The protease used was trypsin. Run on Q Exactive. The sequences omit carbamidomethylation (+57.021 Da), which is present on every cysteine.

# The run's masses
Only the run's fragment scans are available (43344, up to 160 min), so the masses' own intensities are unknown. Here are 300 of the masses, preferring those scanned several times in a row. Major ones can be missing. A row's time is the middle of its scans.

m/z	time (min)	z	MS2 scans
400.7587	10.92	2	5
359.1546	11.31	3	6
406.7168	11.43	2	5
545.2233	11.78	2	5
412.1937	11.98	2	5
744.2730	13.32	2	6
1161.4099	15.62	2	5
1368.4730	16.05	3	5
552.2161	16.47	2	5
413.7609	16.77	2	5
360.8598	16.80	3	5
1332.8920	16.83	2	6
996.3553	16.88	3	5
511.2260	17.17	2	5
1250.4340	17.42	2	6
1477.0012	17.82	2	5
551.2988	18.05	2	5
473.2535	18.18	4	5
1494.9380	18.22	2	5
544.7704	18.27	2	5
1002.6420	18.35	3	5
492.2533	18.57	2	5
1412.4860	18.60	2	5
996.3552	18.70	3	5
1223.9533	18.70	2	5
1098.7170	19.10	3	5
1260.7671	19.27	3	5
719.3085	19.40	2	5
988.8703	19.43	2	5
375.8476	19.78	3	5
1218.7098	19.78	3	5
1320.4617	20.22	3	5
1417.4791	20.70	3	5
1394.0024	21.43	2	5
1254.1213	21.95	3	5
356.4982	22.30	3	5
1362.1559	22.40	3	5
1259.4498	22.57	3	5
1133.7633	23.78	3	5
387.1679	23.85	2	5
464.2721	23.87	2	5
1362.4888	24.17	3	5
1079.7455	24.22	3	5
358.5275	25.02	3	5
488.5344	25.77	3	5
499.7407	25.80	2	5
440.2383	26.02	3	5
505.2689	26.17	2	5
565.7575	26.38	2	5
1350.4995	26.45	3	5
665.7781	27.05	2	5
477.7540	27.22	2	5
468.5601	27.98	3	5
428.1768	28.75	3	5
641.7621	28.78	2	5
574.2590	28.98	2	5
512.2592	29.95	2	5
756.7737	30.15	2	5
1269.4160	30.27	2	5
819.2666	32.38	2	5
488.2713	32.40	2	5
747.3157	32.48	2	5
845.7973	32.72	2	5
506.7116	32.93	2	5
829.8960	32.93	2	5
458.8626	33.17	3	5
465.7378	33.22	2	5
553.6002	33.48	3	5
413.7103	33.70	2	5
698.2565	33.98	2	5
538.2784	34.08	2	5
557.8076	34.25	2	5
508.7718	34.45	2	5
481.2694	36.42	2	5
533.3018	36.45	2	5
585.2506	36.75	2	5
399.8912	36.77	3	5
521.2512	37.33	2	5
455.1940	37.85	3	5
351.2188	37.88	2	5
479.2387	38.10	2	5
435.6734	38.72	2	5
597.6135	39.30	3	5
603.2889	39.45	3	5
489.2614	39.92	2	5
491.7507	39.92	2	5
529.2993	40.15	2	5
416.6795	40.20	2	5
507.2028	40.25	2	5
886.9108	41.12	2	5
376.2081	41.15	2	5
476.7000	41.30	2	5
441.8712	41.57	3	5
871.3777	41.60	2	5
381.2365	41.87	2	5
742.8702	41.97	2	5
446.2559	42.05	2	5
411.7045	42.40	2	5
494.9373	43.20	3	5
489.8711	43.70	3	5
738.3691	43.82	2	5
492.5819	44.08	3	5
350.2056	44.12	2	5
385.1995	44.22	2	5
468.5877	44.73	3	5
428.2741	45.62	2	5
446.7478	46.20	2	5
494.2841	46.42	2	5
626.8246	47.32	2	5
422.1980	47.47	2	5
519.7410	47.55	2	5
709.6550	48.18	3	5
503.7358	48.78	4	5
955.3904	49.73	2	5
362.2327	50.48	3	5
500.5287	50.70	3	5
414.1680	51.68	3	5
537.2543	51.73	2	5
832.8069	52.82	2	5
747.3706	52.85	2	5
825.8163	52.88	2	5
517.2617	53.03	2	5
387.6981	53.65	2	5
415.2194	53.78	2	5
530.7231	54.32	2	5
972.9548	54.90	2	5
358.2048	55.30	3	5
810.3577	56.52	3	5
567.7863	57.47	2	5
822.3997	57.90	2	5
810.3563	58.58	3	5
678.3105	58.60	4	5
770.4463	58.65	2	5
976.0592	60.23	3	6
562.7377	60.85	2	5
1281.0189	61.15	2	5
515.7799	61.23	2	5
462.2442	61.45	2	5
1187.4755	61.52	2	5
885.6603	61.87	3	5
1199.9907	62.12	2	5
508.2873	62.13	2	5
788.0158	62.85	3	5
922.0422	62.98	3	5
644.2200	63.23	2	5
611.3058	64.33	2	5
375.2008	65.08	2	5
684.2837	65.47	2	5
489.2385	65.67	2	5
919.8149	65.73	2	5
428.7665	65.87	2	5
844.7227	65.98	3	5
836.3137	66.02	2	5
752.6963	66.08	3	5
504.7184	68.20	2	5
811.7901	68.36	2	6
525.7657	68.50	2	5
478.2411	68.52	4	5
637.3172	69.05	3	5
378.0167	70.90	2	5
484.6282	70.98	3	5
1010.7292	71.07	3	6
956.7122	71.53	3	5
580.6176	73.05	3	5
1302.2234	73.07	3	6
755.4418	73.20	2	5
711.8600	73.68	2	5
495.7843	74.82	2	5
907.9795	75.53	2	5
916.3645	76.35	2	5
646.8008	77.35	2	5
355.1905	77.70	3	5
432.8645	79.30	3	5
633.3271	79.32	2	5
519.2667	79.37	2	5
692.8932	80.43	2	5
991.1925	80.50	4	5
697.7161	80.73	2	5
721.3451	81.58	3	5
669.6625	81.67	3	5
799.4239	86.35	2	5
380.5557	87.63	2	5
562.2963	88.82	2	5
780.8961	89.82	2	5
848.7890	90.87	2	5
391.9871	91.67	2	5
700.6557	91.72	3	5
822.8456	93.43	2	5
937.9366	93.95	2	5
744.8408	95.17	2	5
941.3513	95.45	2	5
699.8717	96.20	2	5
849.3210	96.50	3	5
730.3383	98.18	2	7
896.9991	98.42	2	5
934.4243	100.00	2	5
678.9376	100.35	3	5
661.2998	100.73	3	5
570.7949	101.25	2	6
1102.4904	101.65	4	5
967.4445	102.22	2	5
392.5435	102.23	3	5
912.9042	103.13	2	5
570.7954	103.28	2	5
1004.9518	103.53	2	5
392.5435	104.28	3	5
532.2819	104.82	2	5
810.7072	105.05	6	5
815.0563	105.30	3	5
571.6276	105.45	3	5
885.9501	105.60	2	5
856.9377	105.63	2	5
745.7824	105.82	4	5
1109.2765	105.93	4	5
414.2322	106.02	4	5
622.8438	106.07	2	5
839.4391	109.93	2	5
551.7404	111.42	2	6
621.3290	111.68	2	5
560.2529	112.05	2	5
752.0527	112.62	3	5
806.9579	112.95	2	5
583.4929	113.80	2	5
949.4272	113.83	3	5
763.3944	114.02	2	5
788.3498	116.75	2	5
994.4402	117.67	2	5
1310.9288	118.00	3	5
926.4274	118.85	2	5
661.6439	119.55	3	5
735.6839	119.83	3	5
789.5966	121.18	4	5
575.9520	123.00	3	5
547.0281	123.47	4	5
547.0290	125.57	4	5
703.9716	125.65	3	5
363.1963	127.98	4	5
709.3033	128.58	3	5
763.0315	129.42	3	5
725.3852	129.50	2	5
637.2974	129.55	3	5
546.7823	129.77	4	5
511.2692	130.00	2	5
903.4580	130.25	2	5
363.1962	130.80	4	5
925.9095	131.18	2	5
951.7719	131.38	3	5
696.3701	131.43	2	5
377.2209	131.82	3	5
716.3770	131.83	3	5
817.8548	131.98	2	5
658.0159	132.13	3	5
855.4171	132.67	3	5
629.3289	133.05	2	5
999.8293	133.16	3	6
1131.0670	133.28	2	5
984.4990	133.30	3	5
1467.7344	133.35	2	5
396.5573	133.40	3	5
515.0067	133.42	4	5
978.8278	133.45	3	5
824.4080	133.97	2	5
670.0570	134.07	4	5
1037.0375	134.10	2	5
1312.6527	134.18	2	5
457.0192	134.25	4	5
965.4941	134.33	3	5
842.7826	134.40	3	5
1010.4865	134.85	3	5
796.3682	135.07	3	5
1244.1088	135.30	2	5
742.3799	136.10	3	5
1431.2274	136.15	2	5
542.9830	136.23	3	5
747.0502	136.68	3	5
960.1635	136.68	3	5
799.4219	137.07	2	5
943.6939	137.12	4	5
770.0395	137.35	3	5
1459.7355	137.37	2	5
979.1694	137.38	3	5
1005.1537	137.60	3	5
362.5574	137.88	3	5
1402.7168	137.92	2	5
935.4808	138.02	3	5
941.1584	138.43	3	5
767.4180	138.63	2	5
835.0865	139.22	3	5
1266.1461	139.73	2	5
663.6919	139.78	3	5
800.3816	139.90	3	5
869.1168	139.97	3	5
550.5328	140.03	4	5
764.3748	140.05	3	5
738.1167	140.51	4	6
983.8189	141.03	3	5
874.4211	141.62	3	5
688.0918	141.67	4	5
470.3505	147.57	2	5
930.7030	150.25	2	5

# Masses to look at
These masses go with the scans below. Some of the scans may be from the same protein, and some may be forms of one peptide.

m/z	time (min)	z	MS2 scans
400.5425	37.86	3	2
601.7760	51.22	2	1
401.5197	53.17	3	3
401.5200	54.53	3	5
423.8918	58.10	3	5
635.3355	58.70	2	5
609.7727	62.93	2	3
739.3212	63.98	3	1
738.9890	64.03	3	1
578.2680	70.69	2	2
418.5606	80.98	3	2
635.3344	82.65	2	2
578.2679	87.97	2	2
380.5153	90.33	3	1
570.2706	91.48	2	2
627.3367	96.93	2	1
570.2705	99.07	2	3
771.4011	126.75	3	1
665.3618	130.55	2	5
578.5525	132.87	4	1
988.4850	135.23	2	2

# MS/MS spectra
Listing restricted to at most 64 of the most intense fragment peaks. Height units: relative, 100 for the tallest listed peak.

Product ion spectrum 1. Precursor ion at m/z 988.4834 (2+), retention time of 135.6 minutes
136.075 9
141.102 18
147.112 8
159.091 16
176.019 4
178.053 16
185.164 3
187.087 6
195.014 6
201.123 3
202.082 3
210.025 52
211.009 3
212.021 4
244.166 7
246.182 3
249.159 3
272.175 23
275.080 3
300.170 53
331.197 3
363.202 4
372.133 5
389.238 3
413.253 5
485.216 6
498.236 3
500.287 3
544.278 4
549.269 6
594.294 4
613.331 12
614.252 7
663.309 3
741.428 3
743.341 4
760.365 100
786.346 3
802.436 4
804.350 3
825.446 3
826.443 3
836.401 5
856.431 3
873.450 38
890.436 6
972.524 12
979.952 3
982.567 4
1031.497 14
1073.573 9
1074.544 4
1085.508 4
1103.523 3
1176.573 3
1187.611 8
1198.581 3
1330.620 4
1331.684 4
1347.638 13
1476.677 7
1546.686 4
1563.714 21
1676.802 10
Peptide: LWLSECNTVLPNCLEK (99%)
Assignments: y6 at 760.365 | b2 at 300.170 | y7 at 873.450 | a2 at 272.175 | y13 at 1563.714 | imm. W at 159.091 | y11 at 1347.638 | y8 at 972.524 | y14 at 1676.802 | y9 at 1073.573 | y1 at 147.112 | y10 at 1187.611 | y12 at 1476.677 | y4 at 549.269 | internal LPNC at 485.216 | internal PNC at 372.133 | b3 at 413.253 | y11-NH3 at 1330.620 | y6-NH3 at 743.341 | y13-NH3 at 1546.686 | b9-H2O at 1085.508 | y5 at 663.309 | b9 at 1103.523 | internal LS at 201.123 | internal CN at 275.080 | y3 at 389.238 | y7-NH3 at 856.431 | b4 at 500.287 | b10-H2O at 1198.581

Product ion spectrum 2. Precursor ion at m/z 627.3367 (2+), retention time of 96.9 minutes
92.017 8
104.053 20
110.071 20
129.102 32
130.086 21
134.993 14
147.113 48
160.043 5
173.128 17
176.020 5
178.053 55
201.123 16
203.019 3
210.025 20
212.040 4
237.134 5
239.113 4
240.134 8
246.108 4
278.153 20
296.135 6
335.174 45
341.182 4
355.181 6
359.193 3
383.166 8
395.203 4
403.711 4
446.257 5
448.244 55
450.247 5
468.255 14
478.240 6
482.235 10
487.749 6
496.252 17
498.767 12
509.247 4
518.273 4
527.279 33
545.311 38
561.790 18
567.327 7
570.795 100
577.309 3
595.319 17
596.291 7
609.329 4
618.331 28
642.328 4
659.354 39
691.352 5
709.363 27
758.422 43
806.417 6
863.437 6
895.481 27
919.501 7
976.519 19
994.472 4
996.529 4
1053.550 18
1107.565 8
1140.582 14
Peptide: ISGTHVNPLGMK (99%)
Assignments: y11 2+ at 570.795 | y8 2+ at 448.244 | y1 at 147.113 | y3 at 335.174 | y7 at 758.422 | y6 at 659.354 | y5 at 545.311 | y10 2+ at 527.279 | y1-H2O at 129.102 | parent-H2O 2+ at 618.331 | y8 at 895.481 | b7 at 709.363 | y1-NH3 at 130.086 | imm. M at 104.053 | y2 at 278.153 | imm. H at 110.071 | b10 at 976.519 | y10 at 1053.550 | y11-H2O 2+ at 561.790 | b5 at 496.252 | a2 at 173.128 | b6 at 595.319 | b2 at 201.123 | y11 at 1140.582 | a5 at 468.255 | y9 2+ at 498.767 | internal SGTH at 383.166 | b3-H2O at 240.134 | b11 at 1107.565 | b9 at 919.501 | a6 at 567.327 | b5-H2O at 478.240 | b8 at 806.417 | internal GTH at 296.135 | b7 2+ at 355.181 | internal HV at 237.134 | b7-H2O at 691.352 | internal TH at 239.113 | b8 2+ at 403.711 | y9 at 996.529 | b4-H2O at 341.182 | y6-NH3 at 642.328 | internal GTHV at 395.203 | y10-H2O 2+ at 518.273 | internal SGT at 246.108 | b6-H2O at 577.309 | b4 at 359.193

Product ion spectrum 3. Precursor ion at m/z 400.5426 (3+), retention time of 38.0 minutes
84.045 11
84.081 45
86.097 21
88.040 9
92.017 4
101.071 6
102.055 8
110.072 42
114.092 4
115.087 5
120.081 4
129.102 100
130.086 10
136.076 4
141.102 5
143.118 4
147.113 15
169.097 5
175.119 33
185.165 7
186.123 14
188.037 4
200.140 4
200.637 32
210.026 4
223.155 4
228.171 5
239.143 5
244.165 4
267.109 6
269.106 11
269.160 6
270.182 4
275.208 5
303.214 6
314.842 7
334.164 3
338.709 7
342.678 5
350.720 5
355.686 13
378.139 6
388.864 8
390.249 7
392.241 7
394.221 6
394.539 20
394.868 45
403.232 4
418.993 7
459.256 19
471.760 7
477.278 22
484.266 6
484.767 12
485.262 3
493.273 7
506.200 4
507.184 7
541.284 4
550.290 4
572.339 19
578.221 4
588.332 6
Peptide: QEHEAKSSKR (99%)
Assignments: imm. K-NH3 at 84.081 | parent-NH3 3+ at 394.868 | imm. H at 110.072 | y1 at 175.119 | y4 at 477.278 | parent-H2O 3+ at 394.539 | imm. E-H2O at 84.045 | imm. E at 102.055 | y6 2+ at 338.709 | y8 2+ at 471.760 | y3 at 390.249 | y8 3+ at 314.842 | b4-NH3 at 507.184 | y2 at 303.214 | b3-NH3 at 378.139 | a1 at 101.071 | y7-H2O 2+ at 394.221 | y4 2+ at 239.143 | b5-NH3 at 578.221 | b4-H2O at 506.200 | y7 2+ at 403.232

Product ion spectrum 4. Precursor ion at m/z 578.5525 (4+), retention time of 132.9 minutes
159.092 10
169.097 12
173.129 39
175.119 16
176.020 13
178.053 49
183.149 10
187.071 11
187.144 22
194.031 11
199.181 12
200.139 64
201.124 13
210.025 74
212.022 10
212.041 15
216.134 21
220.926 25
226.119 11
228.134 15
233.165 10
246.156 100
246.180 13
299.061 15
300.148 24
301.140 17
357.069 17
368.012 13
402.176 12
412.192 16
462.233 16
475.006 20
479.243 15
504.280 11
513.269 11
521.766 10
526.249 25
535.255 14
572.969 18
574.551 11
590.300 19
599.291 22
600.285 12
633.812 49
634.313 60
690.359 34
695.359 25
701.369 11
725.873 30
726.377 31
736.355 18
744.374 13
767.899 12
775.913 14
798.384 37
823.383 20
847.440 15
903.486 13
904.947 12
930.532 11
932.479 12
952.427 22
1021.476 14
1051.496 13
Peptide: NIKFN[Deamidated]GSVAISKVESHHTDAR (90%)
Assignments: y2 at 246.156 | a2 at 200.139 | y11 2+ M+1 at 634.313 | y11 2+ at 633.812 | internal IS-CO at 173.129 | y12 2+ at 690.359 | y13 2+ M+1 at 726.377 | y13 2+ at 725.873 | y9 2+ at 526.249 | y19 3+ at 695.359 | y5 2+ at 300.148 | y5 at 599.291 | y8 at 952.427 | internal SK at 216.134 | y7 at 823.383 | y10 2+ at 590.300 | y6 at 736.355 | y4 at 462.233 | y1 at 175.119 | y7 2+ at 412.192 | b2 at 228.134 | y16 2+ at 847.440 | y9 at 1051.496 | internal IS at 201.124 | b7-H2O at 744.374 | y17 2+ at 904.947 | b9 at 932.479 | internal IKFN[Deamidated] at 504.280 | internal DA at 187.071 | y19 4+ at 521.766

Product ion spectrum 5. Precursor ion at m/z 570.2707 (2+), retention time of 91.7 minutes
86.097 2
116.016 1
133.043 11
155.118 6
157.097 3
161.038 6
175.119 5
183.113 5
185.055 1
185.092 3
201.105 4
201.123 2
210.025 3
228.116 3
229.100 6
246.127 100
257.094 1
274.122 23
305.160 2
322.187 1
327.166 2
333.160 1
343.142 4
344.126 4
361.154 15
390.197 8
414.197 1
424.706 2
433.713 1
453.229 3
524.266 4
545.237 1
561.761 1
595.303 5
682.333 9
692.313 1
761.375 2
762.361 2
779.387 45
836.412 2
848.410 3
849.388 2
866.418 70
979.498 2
Peptide: CISPSAAMFR (99%)
Assignments: a2 at 246.127 | y8 at 866.418 | y7 at 779.387 | b2 at 274.122 | b3 at 361.154 | a1 at 133.043 | y6 at 682.333 | y7 2+ at 390.197 | y5 at 595.303 | y1 at 175.119 | internal IS-H2O at 183.113 | y4 at 524.266 | b3-H2O at 343.142 | internal SP-CO at 157.097 | internal SP at 185.092 | y8-H2O at 848.410 | y3 at 453.229 | imm. L/I at 86.097 | internal PSAA at 327.166 | y9 at 979.498 | y8-NH3 at 849.388 | internal IS at 201.123 | y8-H2O 2+ at 424.706 | y7-NH3 at 762.361 | y7-H2O at 761.375 | y2-NH3 at 305.160 | y2 at 322.187 | y8 2+ at 433.713 | parent-NH3 2+ at 561.761 | a3 at 333.160 | b5 at 545.237

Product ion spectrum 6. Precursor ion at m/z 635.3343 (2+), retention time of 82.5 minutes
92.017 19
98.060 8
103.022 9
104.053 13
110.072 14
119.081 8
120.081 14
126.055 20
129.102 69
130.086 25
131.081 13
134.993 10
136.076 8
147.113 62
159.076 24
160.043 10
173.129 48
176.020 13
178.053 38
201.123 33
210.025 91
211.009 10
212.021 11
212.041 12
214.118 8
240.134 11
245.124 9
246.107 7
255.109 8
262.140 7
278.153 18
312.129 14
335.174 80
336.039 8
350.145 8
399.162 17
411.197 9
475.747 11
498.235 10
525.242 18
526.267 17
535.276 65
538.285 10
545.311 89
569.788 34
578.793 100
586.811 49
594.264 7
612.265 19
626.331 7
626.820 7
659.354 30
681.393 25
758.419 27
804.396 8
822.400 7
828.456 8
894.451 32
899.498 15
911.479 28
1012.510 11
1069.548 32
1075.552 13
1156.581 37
Against scan 2, the neutral mass is about 16.00 Da heavier. Recurring here: scan 2's b2, y1, y2, y3, y5, y6 and y7. Moved by the same mass, divided by the ion's charge: scan 2's y8 to 911.479, y10 to 1069.548, y10 2+ to 535.276, y11 to 1156.581, y11 2+ to 578.793.
Peptide: ISGTH[Oxidation]VNPLGMK (90%)
Assignments: y11 2+ at 578.793 | y5 at 545.311 | y3 at 335.174 | y1-H2O at 129.102 | y10 2+ at 535.276 | y1 at 147.113 | a2 at 173.129 | y11 at 1156.581 | y11-H2O 2+ at 569.788 | b2 at 201.123 | y10 at 1069.548 | y8-NH3 at 894.451 | y6 at 659.354 | y8 at 911.479 | y7 at 758.419 | y1-NH3 at 130.086 | internal GT at 159.076 | y2 at 278.153 | y10-H2O 2+ at 526.267 | internal SGTH[Oxidation] at 399.162 | imm. H at 110.072 | internal GTH[Oxidation] at 312.129 | imm. M at 104.053 | internal GT-CO at 131.081 | b3-H2O at 240.134 | internal GTH[Oxidation]V at 411.197 | internal TH[Oxidation] at 255.109 | b8-H2O at 804.396 | internal VN at 214.118 | parent-H2O 2+ at 626.331 | internal SGT at 246.107 | parent-NH3 2+ at 626.820

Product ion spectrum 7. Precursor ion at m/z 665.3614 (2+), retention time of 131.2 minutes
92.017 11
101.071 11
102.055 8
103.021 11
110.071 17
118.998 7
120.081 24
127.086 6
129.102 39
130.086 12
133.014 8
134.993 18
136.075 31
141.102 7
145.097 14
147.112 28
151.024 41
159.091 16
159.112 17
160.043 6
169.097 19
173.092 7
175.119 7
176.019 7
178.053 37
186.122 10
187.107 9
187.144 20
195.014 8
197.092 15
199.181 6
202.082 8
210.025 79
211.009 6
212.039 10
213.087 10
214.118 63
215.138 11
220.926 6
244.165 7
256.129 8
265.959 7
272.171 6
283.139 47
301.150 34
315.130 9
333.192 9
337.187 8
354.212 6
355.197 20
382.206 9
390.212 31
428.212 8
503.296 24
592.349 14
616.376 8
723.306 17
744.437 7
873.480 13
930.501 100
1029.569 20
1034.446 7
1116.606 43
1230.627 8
Peptide: VNSVGEQILGWK (99%)
Assignments: y8 at 930.501 | b2 at 214.118 | b3-H2O at 283.139 | y10 at 1116.606 | y1-H2O at 129.102 | b3 at 301.150 | y3 at 390.212 | y1 at 147.112 | y4 at 503.296 | y9 at 1029.569 | internal SV-H2O at 169.097 | internal SV-CO at 159.112 | imm. W at 159.091 | b2-NH3 at 197.092 | y7 at 873.480 | y1-NH3 at 130.086 | imm. Q at 101.071 | a2 at 186.122 | y2 at 333.192 | internal SV at 187.107 | internal GEQ at 315.130 | b4-H2O at 382.206 | internal NS at 202.082 | y5 at 616.376 | internal GEQI at 428.212 | imm. E at 102.055 | y6 at 744.437

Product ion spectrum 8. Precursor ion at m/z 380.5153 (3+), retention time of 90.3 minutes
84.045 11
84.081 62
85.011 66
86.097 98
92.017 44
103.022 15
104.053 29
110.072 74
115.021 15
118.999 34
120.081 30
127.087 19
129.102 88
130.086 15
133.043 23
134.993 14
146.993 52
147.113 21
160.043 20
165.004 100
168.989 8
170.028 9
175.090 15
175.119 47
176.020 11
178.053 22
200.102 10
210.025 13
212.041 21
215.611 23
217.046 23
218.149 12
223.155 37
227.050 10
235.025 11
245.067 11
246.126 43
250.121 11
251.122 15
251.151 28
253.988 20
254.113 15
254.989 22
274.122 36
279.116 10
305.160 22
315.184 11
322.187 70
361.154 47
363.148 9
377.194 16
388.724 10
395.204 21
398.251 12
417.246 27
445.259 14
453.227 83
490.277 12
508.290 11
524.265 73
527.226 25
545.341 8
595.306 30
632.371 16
Same neutral mass as scan 5, in a different charge state. Recurring here: scan 5's b2, b3, y1, y2, y3, y4 and y5.
Peptide: CISPSAAMFR (99%)
Assignments: imm. L/I at 86.097 | y3 at 453.227 | y4 at 524.265 | y2 at 322.187 | b3 at 361.154 | y1 at 175.119 | a2 at 246.126 | b2 at 274.122 | imm. F at 120.081 | y5 at 595.306 | imm. M at 104.053 | b5-H2O at 527.226 | a1 at 133.043 | y2-NH3 at 305.160

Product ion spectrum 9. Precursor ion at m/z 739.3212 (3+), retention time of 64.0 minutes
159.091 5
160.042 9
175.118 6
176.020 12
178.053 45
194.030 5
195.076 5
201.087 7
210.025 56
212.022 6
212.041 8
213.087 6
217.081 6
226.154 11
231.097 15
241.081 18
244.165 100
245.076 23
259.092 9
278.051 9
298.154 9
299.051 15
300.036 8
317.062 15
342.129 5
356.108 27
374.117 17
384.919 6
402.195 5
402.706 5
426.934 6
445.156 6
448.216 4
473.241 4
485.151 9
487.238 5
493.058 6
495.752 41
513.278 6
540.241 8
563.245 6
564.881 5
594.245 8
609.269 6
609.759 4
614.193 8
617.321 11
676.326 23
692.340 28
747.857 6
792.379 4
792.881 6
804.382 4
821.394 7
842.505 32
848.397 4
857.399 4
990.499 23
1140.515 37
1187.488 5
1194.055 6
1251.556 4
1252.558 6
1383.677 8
Peptide: EEDEEAEPEDNVQDKVDPK with an M+1 precursor (85%); alternatively something unlisted (15%)
Assignments: y2 at 244.165 | y12 2+ at 692.340 | b3-H2O at 356.108 | b2-H2O at 241.081 | b3 at 374.117 | a2 at 231.097 | y2-H2O at 226.154 | b2 at 259.092 | b4-H2O at 485.151 | y12 at 1383.677 | b5-H2O at 614.193 | y13-H2O 2+ at 747.857 | internal DEEA at 445.156 | y14 2+ M+1 at 792.881 | internal PED at 342.129 | y14 2+ at 792.379

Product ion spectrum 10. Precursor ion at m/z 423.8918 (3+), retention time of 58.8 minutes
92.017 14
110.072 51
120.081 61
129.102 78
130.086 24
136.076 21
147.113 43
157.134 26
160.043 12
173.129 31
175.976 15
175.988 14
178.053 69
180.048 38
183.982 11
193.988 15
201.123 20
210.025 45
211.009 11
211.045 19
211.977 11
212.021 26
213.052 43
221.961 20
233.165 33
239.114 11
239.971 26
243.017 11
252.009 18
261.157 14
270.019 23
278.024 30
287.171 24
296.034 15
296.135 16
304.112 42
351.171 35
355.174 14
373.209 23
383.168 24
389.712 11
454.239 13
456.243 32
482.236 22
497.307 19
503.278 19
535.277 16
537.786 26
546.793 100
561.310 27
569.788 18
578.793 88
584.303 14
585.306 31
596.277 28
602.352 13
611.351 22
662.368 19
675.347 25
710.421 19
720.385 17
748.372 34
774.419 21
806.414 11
The same neutral mass as scan 6, at another charge, but 24 min earlier. A modification may sit on another residue here, which would move the fragments between the two sites. Shared peaks include scan 6's b2, y1, y10 2+ and y11 2+.
Peptide: ISGTHVNPLGM[Oxidation]K (99%)
Assignments: y11-CH4SO 2+ at 546.793 | y11 2+ at 578.793 | y1-H2O at 129.102 | imm. H at 110.072 | y1 at 147.113 | y3 at 351.171 | y8 2+ at 456.243 | a2 at 173.129 | y5 at 561.310 | y6 at 675.347 | y1-NH3 at 130.086 | y3-CH4SO at 287.171 | internal SGTH at 383.168 | y6-CH4SO at 611.351 | y7 at 774.419 | b2 at 201.123 | y7-CH4SO at 710.421 | y10-CH4SO 2+ at 503.278 | y5-CH4SO at 497.307 | y11-H2O 2+ at 569.788 | y10 2+ at 535.277 | internal GTH at 296.135 | b8 at 806.414

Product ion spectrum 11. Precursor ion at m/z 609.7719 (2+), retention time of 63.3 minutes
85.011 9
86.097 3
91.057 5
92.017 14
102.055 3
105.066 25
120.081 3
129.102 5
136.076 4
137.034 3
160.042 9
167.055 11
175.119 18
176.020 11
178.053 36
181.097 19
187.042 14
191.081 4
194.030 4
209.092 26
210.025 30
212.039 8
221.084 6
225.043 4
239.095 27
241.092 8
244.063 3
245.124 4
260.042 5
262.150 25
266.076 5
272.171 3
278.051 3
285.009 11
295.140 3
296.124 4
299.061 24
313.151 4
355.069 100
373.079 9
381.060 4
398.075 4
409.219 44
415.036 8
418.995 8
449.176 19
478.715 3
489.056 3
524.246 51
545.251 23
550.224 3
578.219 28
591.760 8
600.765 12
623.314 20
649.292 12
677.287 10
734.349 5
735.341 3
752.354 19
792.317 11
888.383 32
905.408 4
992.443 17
Peptide: EPSH[Oxidation]EVDFSR (90%)
Assignments: y4 at 524.246 | y3 at 409.219 | y7-NH3 at 888.383 | b5-H2O at 578.219 | b2-H2O at 209.092 | y2 at 262.150 | y9 2+ at 545.251 | y5 at 623.314 | b4-H2O at 449.176 | y6 at 752.354 | y1 at 175.119 | y8 at 992.443 | parent-H2O 2+ at 600.765 | b7-H2O at 792.317 | b6-H2O at 677.287 | internal SH[Oxidation] at 241.092 | y6-H2O at 734.349 | y7 at 905.408 | y2-NH3 at 245.124 | b3-H2O at 296.124 | a1 at 102.055 | imm. F at 120.081

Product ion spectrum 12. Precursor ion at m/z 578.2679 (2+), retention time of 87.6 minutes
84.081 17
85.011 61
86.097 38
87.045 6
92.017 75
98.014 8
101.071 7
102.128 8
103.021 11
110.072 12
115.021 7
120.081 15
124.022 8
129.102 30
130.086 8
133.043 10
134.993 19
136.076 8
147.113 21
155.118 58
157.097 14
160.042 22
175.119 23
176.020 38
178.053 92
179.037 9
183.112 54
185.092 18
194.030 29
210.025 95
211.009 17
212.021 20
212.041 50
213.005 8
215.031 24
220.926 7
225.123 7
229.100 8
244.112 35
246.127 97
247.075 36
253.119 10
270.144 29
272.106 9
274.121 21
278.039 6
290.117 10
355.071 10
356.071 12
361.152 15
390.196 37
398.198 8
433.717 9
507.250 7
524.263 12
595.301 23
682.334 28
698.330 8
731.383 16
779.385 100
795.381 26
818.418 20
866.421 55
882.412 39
Compared with scan 5, this peptide measures about 15.99 Da heavier. Shared peaks include that scan's b2, b3, y1, y4, y5 and y6. Moved by the same mass, divided by the ion's charge: that scan's y7 to 795.381, y7 2+ to 398.198, y8 to 882.412.
Peptide: CISP[Oxidation]SAAMFR (80%); alternatively CISPSAAM[Oxidation]FR (20%)
Too few site-determining ions to place the modification firmly.
Assignments for the first candidate: a2 at 246.127 | y8 at 882.412 | imm. L/I at 86.097 | y6 at 682.334 | y7 at 795.381 | y1 at 175.119 | y5 at 595.301 | b2 at 274.121 | imm. F at 120.081 | b3 at 361.152 | y4 at 524.263 | a1 at 133.043 | y7 2+ at 398.198

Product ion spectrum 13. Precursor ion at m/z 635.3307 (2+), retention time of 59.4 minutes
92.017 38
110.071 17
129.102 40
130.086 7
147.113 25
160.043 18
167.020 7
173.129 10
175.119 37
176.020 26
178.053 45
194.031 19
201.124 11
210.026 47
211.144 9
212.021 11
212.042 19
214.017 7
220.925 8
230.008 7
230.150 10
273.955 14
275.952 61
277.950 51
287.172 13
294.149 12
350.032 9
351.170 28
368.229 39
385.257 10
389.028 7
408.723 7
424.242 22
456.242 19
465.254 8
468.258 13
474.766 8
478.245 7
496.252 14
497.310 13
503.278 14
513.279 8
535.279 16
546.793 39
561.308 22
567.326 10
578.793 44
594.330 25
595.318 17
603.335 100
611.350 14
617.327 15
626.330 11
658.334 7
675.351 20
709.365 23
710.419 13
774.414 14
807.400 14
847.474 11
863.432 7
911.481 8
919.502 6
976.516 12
The same neutral mass as scan 10, at another charge. Shared peaks include scan 10's y1, y3, y5, y6, y7, y8 2+, y10 2+ and y11 2+.
Peptide: ISGTHVNPLGM[Oxidation]K (90%)
Assignments: parent-CH4SO 2+ at 603.335 | y11 2+ at 578.793 | y1-H2O at 129.102 | y11-CH4SO 2+ at 546.793 | y3 at 351.170 | y1 at 147.113 | b7 at 709.365 | y5 at 561.308 | y8-CH4SO 2+ at 424.242 | y6 at 675.351 | y8 2+ at 456.242 | b6 at 595.318 | imm. H at 110.071 | y10 2+ at 535.279 | y7 at 774.414 | y10-CH4SO 2+ at 503.278 | y6-CH4SO at 611.350 | b5 at 496.252 | y3-CH4SO at 287.172 | y7-CH4SO at 710.419 | a5 at 468.258 | y5-CH4SO at 497.310 | b10 at 976.516 | y2 at 294.149 | parent-H2O 2+ at 626.330 | b2 at 201.124 | a6 at 567.326 | a3 at 230.150 | a2 at 173.129 | y8 at 911.481 | b5-H2O at 478.245 | y1-NH3 at 130.086 | b9 at 919.502

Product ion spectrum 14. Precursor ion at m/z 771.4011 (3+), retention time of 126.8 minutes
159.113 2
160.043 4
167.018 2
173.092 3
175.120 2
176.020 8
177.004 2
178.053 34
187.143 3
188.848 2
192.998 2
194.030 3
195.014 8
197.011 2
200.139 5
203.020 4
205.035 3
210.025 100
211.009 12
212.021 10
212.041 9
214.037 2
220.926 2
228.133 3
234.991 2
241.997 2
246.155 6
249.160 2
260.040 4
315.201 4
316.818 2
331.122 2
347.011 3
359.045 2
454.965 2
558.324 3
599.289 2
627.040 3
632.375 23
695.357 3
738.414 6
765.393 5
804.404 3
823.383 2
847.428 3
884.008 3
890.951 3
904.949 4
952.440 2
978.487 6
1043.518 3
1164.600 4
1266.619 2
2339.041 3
Peptide: NIKFN[Deamidated]GSVAISKVESHHTDAR with an M+1 precursor (90%)
Assignments: y18 2+ at 978.487 | y2 at 246.155 | a2 at 200.139 | parent-NH3 3+ at 765.393 | y17 2+ at 904.949 | b2 at 228.133 | y19 3+ at 695.357 | y16 2+ at 847.428 | y7 at 823.383 | y11 at 1266.619 | y5 at 599.289 | y8 at 952.440 | y1 at 175.120

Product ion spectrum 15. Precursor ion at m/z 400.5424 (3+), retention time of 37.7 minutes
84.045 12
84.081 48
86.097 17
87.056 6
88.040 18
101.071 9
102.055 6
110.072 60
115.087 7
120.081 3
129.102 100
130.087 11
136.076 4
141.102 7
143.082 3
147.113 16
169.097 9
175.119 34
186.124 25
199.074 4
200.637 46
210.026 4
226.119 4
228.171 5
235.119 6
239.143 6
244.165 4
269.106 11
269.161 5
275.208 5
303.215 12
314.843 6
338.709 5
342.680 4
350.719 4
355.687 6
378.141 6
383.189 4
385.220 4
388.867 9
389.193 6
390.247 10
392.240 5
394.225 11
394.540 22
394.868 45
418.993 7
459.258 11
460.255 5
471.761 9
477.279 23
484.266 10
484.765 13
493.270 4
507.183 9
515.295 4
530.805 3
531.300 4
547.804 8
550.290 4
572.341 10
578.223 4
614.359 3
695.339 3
Same precursor as scan 3 and at about the same time. Recurring here: that scan's y1, y2, y3, y4, y4 2+, y6 2+, y8 2+ and y8 3+.
Peptide: QEHEAKSSKR (99%)
Assignments: imm. H at 110.072 | imm. K-NH3 at 84.081 | parent-NH3 3+ at 394.868 | y1 at 175.119 | y4 at 477.279 | parent-H2O 3+ at 394.540 | imm. E-H2O at 84.045 | y2 at 303.215 | y7-H2O 2+ at 394.225 | y3 at 390.247 | y8 2+ at 471.761 | a1 at 101.071 | b4-NH3 at 507.183 | y4 2+ at 239.143 | imm. E at 102.055 | b3-NH3 at 378.141 | y8 3+ at 314.843 | y6 2+ at 338.709 | y4-NH3 at 460.255 | b5-NH3 at 578.223

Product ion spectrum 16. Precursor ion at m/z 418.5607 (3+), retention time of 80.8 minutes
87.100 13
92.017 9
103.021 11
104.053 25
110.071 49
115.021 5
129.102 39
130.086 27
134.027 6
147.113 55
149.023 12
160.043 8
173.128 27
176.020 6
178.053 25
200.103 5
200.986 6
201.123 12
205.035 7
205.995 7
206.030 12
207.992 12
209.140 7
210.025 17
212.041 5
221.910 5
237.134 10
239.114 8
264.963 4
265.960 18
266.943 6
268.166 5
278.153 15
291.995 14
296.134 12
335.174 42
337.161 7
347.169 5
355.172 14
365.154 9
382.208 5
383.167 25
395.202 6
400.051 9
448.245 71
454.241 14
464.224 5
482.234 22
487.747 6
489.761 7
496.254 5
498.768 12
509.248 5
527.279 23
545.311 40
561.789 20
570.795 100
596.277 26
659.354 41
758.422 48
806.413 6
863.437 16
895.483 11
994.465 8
Same neutral mass as scan 2, in a different charge state, but 16 min earlier. Shared peaks include that scan's y5, y6, y7, y8, y8 2+, y9 2+, y10 2+ and y11 2+.
Peptide: ISGTHVNPLGMK (99%)
Assignments: y11 2+ at 570.795 | y8 2+ at 448.245 | y1 at 147.113 | imm. H at 110.071 | y7 at 758.422 | y3 at 335.174 | y6 at 659.354 | y5 at 545.311 | y1-H2O at 129.102 | a2 at 173.128 | y1-NH3 at 130.086 | internal SGTH at 383.167 | imm. M at 104.053 | y10 2+ at 527.279 | y11-H2O 2+ at 561.789 | y2 at 278.153 | internal GTH at 296.134 | y9 2+ at 498.768 | b2 at 201.123 | y8 at 895.483 | internal HV at 237.134 | internal TH at 239.114 | y9-H2O 2+ at 489.761 | internal HV-CO at 209.140 | b8 at 806.413 | b8-NH3 2+ at 395.202 | internal NPLG at 382.208 | internal PLG at 268.166 | b5 at 496.254

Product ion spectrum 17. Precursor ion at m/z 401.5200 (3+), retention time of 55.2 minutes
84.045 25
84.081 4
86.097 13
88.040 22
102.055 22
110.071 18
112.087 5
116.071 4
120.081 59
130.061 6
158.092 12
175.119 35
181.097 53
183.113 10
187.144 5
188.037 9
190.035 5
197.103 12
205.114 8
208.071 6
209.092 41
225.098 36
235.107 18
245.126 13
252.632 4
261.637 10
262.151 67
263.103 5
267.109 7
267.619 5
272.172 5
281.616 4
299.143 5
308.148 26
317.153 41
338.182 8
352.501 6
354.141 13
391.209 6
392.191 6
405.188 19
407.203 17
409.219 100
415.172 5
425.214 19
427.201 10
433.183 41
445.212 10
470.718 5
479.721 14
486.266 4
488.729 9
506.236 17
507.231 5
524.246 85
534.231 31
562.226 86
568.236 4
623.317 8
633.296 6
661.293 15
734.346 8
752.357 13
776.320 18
Against scan 11, this peptide measures about 15.99 Da lighter. Recurring here: scan 11's y1, y2, y3, y4, y5 and y6.
Peptide: EPSHEVDFSR (99%)
Assignments: y3 at 409.219 | b5-H2O at 562.226 | y4 at 524.246 | y2 at 262.151 | imm. F at 120.081 | b4-H2O at 433.183 | b2-H2O at 209.092 | internal SH at 225.098 | y1 at 175.119 | imm. E-H2O at 84.045 | a1 at 102.055 | imm. D at 88.040 | imm. H at 110.071 | internal FS at 235.107 | b7-H2O at 776.320 | y4-H2O at 506.236 | b6-H2O at 661.293 | y8-H2O 2+ at 479.721 | internal SHE at 354.141 | y2-NH3 at 245.126 | y6 at 752.357 | y1-NH3 at 158.092 | internal SH-CO at 197.103 | y7 2+ at 445.212 | y8 2+ at 488.729 | y5 at 623.317 | y6-H2O at 734.346 | y3 2+ at 205.114 | internal HE at 267.109 | y3-H2O at 391.209 | y3-NH3 at 392.191 | internal DF at 263.103 | imm. R-NH3 at 112.087 | b5-H2O 2+ at 281.616

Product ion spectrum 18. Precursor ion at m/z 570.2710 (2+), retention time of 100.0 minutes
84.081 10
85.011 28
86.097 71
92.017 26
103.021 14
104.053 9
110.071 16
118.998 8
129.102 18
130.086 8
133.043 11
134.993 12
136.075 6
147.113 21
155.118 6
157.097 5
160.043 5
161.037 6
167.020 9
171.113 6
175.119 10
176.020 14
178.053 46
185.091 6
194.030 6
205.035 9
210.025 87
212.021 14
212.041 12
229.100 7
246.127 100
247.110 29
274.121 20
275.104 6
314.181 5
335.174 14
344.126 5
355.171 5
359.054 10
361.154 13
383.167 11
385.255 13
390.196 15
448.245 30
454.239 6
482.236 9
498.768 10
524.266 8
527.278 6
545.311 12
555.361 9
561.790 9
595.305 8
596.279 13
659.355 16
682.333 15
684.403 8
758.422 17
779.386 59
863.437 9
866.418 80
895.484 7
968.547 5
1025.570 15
Same precursor as scan 5, but 8 min later. The peaks in common include scan 5's b3, y1, y4, y5, y6, y7, y7 2+ and y8.
Peptide: CISPSAAMFR (99%)
Assignments: a2 at 246.127 | y8 at 866.418 | imm. L/I at 86.097 | y7 at 779.386 | b2 at 274.121 | y6 at 682.333 | y7 2+ at 390.196 | b3 at 361.154 | a1 at 133.043 | y1 at 175.119 | imm. M at 104.053 | y5 at 595.305 | y4 at 524.266
Probably co-isolated: IGGGGLEGIPLR (2+), giving b2 at 171.113 | y3 at 385.255 | y5 at 555.361 | y6 at 684.403 | y10 at 968.547 | y11 at 1025.570

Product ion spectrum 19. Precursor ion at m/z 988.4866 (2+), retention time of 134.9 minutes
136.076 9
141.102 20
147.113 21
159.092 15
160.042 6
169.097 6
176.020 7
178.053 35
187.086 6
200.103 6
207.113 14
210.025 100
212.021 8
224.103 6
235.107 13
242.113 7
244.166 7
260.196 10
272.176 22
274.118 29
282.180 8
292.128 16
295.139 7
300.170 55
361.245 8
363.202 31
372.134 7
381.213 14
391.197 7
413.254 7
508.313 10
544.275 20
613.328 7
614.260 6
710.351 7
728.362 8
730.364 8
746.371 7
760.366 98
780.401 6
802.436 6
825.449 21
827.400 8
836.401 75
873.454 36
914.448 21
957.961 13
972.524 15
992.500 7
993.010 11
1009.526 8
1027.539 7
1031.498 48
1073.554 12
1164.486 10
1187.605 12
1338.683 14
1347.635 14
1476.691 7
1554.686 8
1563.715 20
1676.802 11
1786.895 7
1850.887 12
The same precursor as scan 1. The peaks in common include scan 1's y7, y8, y9, y10, y11, y12, y13 and y14.
Peptide: LWLSECNTVLPNCLEK (98%)
Assignments: y6 at 760.366 | b2 at 300.170 | y7 at 873.454 | a2 at 272.176 | y1 at 147.113 | y13 at 1563.715 | imm. W at 159.092 | y8 at 972.524 | y11 at 1347.635 | y10 at 1187.605 | y9 at 1073.554 | y14 at 1676.802 | y12 at 1476.691 | internal PNC at 372.134 | b3 at 413.254 | internal PNCLE at 614.260

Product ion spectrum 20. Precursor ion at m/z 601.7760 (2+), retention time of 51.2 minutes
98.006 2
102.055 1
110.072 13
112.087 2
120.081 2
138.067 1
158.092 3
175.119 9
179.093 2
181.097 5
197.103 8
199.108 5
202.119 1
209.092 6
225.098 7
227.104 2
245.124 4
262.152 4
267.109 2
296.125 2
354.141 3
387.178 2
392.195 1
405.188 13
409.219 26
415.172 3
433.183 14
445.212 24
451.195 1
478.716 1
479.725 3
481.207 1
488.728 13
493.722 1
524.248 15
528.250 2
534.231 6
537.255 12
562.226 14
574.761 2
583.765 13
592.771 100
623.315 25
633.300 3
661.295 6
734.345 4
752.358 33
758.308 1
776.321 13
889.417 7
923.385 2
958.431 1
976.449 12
Same neutral mass as scan 17, at another charge, but 4 min earlier. Shared peaks include scan 17's y1, y2, y3, y4, y5, y6, y7 2+ and y8 2+.
Peptide: EPSHEVDFSR (99%)
Assignments: parent-H2O 2+ at 592.771 | y6 at 752.358 | y3 at 409.219 | y5 at 623.315 | y7 2+ at 445.212 | y4 at 524.248 | b5-H2O at 562.226 | b4-H2O at 433.183 | y8 2+ at 488.728 | imm. H at 110.072 | b7-H2O at 776.321 | y9 2+ at 537.255 | y8 at 976.449 | y1 at 175.119 | internal SH-CO at 197.103 | internal SH at 225.098 | y7 at 889.417 | b2-H2O at 209.092 | b6-H2O at 661.295 | a2 at 199.108 | y6-H2O at 734.345 | y2-NH3 at 245.124 | y2 at 262.152 | y1-NH3 at 158.092 | internal SHE at 354.141 | y8-H2O 2+ at 479.725 | imm. F at 120.081 | internal HE at 267.109 | b8-H2O at 923.385 | y9-H2O 2+ at 528.250 | imm. R-NH3 at 112.087 | b3-H2O at 296.125 | b2 at 227.104 | y8-H2O at 958.431 | y3-NH3 at 392.195 | b4 at 451.195 | internal HEVD at 481.207 | a1 at 102.055

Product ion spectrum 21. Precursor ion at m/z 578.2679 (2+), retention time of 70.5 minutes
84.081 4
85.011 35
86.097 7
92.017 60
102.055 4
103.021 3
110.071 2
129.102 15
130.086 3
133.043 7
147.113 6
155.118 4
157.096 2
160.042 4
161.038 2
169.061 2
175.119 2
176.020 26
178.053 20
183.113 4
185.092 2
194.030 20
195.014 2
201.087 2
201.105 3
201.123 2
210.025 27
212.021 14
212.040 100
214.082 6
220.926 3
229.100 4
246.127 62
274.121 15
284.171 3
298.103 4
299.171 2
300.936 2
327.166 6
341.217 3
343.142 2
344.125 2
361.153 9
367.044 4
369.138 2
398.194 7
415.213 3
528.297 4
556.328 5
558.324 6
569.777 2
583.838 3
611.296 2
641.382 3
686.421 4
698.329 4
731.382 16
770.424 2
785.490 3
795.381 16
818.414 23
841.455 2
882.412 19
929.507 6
Relative to scan 18, the neutral mass is about 15.99 Da heavier. Recurring here: scan 18's b2, b3 and y1. Moved by the same mass, divided by the ion's charge: that scan's y5 to 611.296, y6 to 698.329, y7 to 795.381, y7 2+ to 398.194, y8 to 882.412.
Peptide: CISPSAAM[Oxidation]FR (99%)
Assignments: a2 at 246.127 | y8-CH4SO at 818.414 | y8 at 882.412 | y7 at 795.381 | y7-CH4SO at 731.382 | b2 at 274.121 | b3 at 361.153 | imm. L/I at 86.097 | y7 2+ at 398.194 | a1 at 133.043 | internal PSAA at 327.166 | y6 at 698.329 | y5 at 611.296 | b3-H2O at 343.142 | y1 at 175.119

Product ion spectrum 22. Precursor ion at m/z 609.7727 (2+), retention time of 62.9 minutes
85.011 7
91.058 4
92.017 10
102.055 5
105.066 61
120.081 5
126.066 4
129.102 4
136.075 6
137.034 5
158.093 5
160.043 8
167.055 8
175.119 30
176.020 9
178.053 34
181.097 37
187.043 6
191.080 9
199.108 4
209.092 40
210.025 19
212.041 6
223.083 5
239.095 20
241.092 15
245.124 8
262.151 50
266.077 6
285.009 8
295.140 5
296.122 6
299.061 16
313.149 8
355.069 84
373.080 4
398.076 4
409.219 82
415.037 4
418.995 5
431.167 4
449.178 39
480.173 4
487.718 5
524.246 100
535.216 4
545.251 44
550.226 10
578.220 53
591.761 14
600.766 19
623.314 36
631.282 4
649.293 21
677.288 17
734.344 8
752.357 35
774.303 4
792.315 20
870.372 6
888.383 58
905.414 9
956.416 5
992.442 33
Same precursor as scan 11 and at about the same time. Recurring here: scan 11's y2, y3, y4, y5, y6, y7, y8 and y9 2+.
Peptide: EPSH[Oxidation]EVDFSR (90%)
Assignments: y4 at 524.246 | y3 at 409.219 | y7-NH3 at 888.383 | b5-H2O at 578.220 | y2 at 262.151 | y9 2+ at 545.251 | b2-H2O at 209.092 | b4-H2O at 449.178 | y5 at 623.314 | y6 at 752.357 | y8 at 992.442 | y1 at 175.119 | b7-H2O at 792.315 | parent-H2O 2+ at 600.766 | b6-H2O at 677.288 | internal SH[Oxidation] at 241.092 | y7 at 905.414 | y6-H2O at 734.344 | y2-NH3 at 245.124 | b3-H2O at 296.122 | imm. F at 120.081 | y8-H2O 2+ at 487.718 | internal SH[Oxidation]-H2O at 223.083 | y1-NH3 at 158.093 | a1 at 102.055 | a2 at 199.108

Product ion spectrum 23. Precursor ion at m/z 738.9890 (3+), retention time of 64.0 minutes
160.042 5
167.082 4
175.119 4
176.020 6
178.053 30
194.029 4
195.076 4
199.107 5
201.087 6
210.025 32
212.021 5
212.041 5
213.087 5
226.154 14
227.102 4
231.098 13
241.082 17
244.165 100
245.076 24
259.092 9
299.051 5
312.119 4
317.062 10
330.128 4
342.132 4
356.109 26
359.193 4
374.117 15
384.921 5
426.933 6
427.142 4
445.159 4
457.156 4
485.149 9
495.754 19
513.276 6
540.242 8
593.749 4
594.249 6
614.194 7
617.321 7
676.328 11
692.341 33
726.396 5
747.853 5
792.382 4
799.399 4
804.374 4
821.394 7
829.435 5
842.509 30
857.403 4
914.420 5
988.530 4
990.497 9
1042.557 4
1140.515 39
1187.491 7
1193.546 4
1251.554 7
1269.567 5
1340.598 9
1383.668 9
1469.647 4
Peptide: EEDEEAEPEDNVQDKVDPK (90%)
Assignments: y2 at 244.165 | y12 2+ at 692.341 | b3-H2O at 356.109 | b2-H2O at 241.082 | b3 at 374.117 | y2-H2O at 226.154 | a2 at 231.098 | b2 at 259.092 | y12 at 1383.668 | b4-H2O at 485.149 | b5-H2O at 614.194 | y9-NH3 2+ at 513.276 | y13-H2O 2+ at 747.853 | y7 at 829.435 | internal EEA at 330.128 | internal PED at 342.132 | internal DEEA at 445.159 | internal EEA-H2O at 312.119 | y14 2+ at 792.382 | y9 at 1042.557 | y3 at 359.193

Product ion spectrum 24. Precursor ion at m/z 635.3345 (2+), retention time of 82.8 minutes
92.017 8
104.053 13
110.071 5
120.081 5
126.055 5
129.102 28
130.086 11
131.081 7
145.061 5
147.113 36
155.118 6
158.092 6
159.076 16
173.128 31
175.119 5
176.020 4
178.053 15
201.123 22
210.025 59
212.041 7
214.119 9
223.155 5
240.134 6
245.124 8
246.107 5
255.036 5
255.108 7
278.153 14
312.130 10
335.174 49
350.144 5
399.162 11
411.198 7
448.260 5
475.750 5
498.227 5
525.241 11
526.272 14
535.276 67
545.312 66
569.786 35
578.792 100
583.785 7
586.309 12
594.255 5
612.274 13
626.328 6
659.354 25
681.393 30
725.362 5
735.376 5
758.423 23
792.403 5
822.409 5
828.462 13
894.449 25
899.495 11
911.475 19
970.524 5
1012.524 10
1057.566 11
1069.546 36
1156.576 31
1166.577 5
Same precursor as scan 6 and at about the same time. Recurring here: scan 6's y5, y6, y7, y8, y10, y10 2+, y11 and y11 2+.
Peptide: ISGTH[Oxidation]VNPLGMK (90%)
Assignments: y11 2+ at 578.792 | y10 2+ at 535.276 | y5 at 545.312 | y3 at 335.174 | y10 at 1069.546 | y1 at 147.113 | y11-H2O 2+ at 569.786 | a2 at 173.128 | y11 at 1156.576 | y1-H2O at 129.102 | y8-NH3 at 894.449 | y6 at 659.354 | y7 at 758.423 | b2 at 201.123 | y8 at 911.475 | internal GT at 159.076 | y10-H2O 2+ at 526.272 | y2 at 278.153 | imm. M at 104.053 | y1-NH3 at 130.086 | internal SGTH[Oxidation] at 399.162 | y9 at 1012.524 | internal GTH[Oxidation] at 312.130 | internal VN at 214.119 | internal GT-CO at 131.081 | internal GTH[Oxidation]V at 411.198 | internal TH[Oxidation] at 255.108 | b3-H2O at 240.134 | parent-H2O 2+ at 626.328 | internal SGT at 246.107 | b8 at 822.409 | y4 at 448.260 | imm. H at 110.071 | b7 at 725.362 | internal SG at 145.061

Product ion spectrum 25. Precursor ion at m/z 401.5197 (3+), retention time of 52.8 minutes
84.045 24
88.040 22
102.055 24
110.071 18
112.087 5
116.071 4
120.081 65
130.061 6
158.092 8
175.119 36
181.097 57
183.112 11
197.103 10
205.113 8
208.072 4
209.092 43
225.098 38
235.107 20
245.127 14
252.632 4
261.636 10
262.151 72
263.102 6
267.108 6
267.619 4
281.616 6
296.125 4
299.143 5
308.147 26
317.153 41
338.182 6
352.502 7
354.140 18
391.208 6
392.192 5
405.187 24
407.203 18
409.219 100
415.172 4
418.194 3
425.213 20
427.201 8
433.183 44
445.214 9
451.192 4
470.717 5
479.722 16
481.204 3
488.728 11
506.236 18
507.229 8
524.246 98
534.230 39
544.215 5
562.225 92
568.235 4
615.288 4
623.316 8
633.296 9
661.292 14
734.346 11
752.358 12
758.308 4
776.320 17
The same neutral mass as scan 20, at another charge, but 2 min later. Shared peaks include scan 20's y1, y2, y3, y4, y5, y6, y7 2+ and y8 2+.
Peptide: EPSHEVDFSR (99%)
Assignments: y3 at 409.219 | y4 at 524.246 | b5-H2O at 562.225 | y2 at 262.151 | imm. F at 120.081 | b4-H2O at 433.183 | b2-H2O at 209.092 | internal SH at 225.098 | y1 at 175.119 | imm. E-H2O at 84.045 | a1 at 102.055 | imm. D at 88.040 | internal FS at 235.107 | y4-H2O at 506.236 | imm. H at 110.071 | internal SHE at 354.140 | b7-H2O at 776.320 | y8-H2O 2+ at 479.722 | y2-NH3 at 245.127 | b6-H2O at 661.292 | y6 at 752.358 | y8 2+ at 488.728 | y6-H2O at 734.346 | internal SH-CO at 197.103 | y7 2+ at 445.214 | y1-NH3 at 158.092 | y5 at 623.316 | y3 2+ at 205.113 | y3-H2O at 391.208 | internal HE at 267.108 | b5-H2O 2+ at 281.616 | internal DF at 263.102 | y3-NH3 at 392.192 | imm. R-NH3 at 112.087 | b4 at 451.192 | b3-H2O at 296.125 | internal HEVD at 481.204

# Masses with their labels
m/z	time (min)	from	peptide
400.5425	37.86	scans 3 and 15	QEHEAKSSKR
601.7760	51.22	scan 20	EPSHEVDFSR
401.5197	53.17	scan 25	EPSHEVDFSR
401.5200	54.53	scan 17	EPSHEVDFSR
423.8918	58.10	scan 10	ISGTHVNPLGM[Oxidation]K
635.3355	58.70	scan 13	ISGTHVNPLGM[Oxidation]K
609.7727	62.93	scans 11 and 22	EPSH[Oxidation]EVDFSR
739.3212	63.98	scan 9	EEDEEAEPEDNVQDKVDPK with an M+1 precursor
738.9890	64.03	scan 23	EEDEEAEPEDNVQDKVDPK
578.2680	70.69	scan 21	CISPSAAM[Oxidation]FR
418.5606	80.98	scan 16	ISGTHVNPLGMK
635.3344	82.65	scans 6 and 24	ISGTH[Oxidation]VNPLGMK
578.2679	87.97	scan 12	CISP[Oxidation]SAAMFR (site uncertain)
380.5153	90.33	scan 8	CISPSAAMFR
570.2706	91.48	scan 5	CISPSAAMFR
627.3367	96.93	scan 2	ISGTHVNPLGMK
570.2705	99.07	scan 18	CISPSAAMFR
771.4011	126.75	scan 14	NIKFN[Deamidated]GSVAISKVESHHTDAR with an M+1 precursor
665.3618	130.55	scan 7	VNSVGEQILGWK
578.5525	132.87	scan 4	NIKFN[Deamidated]GSVAISKVESHHTDAR
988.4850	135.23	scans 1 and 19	LWLSECNTVLPNCLEK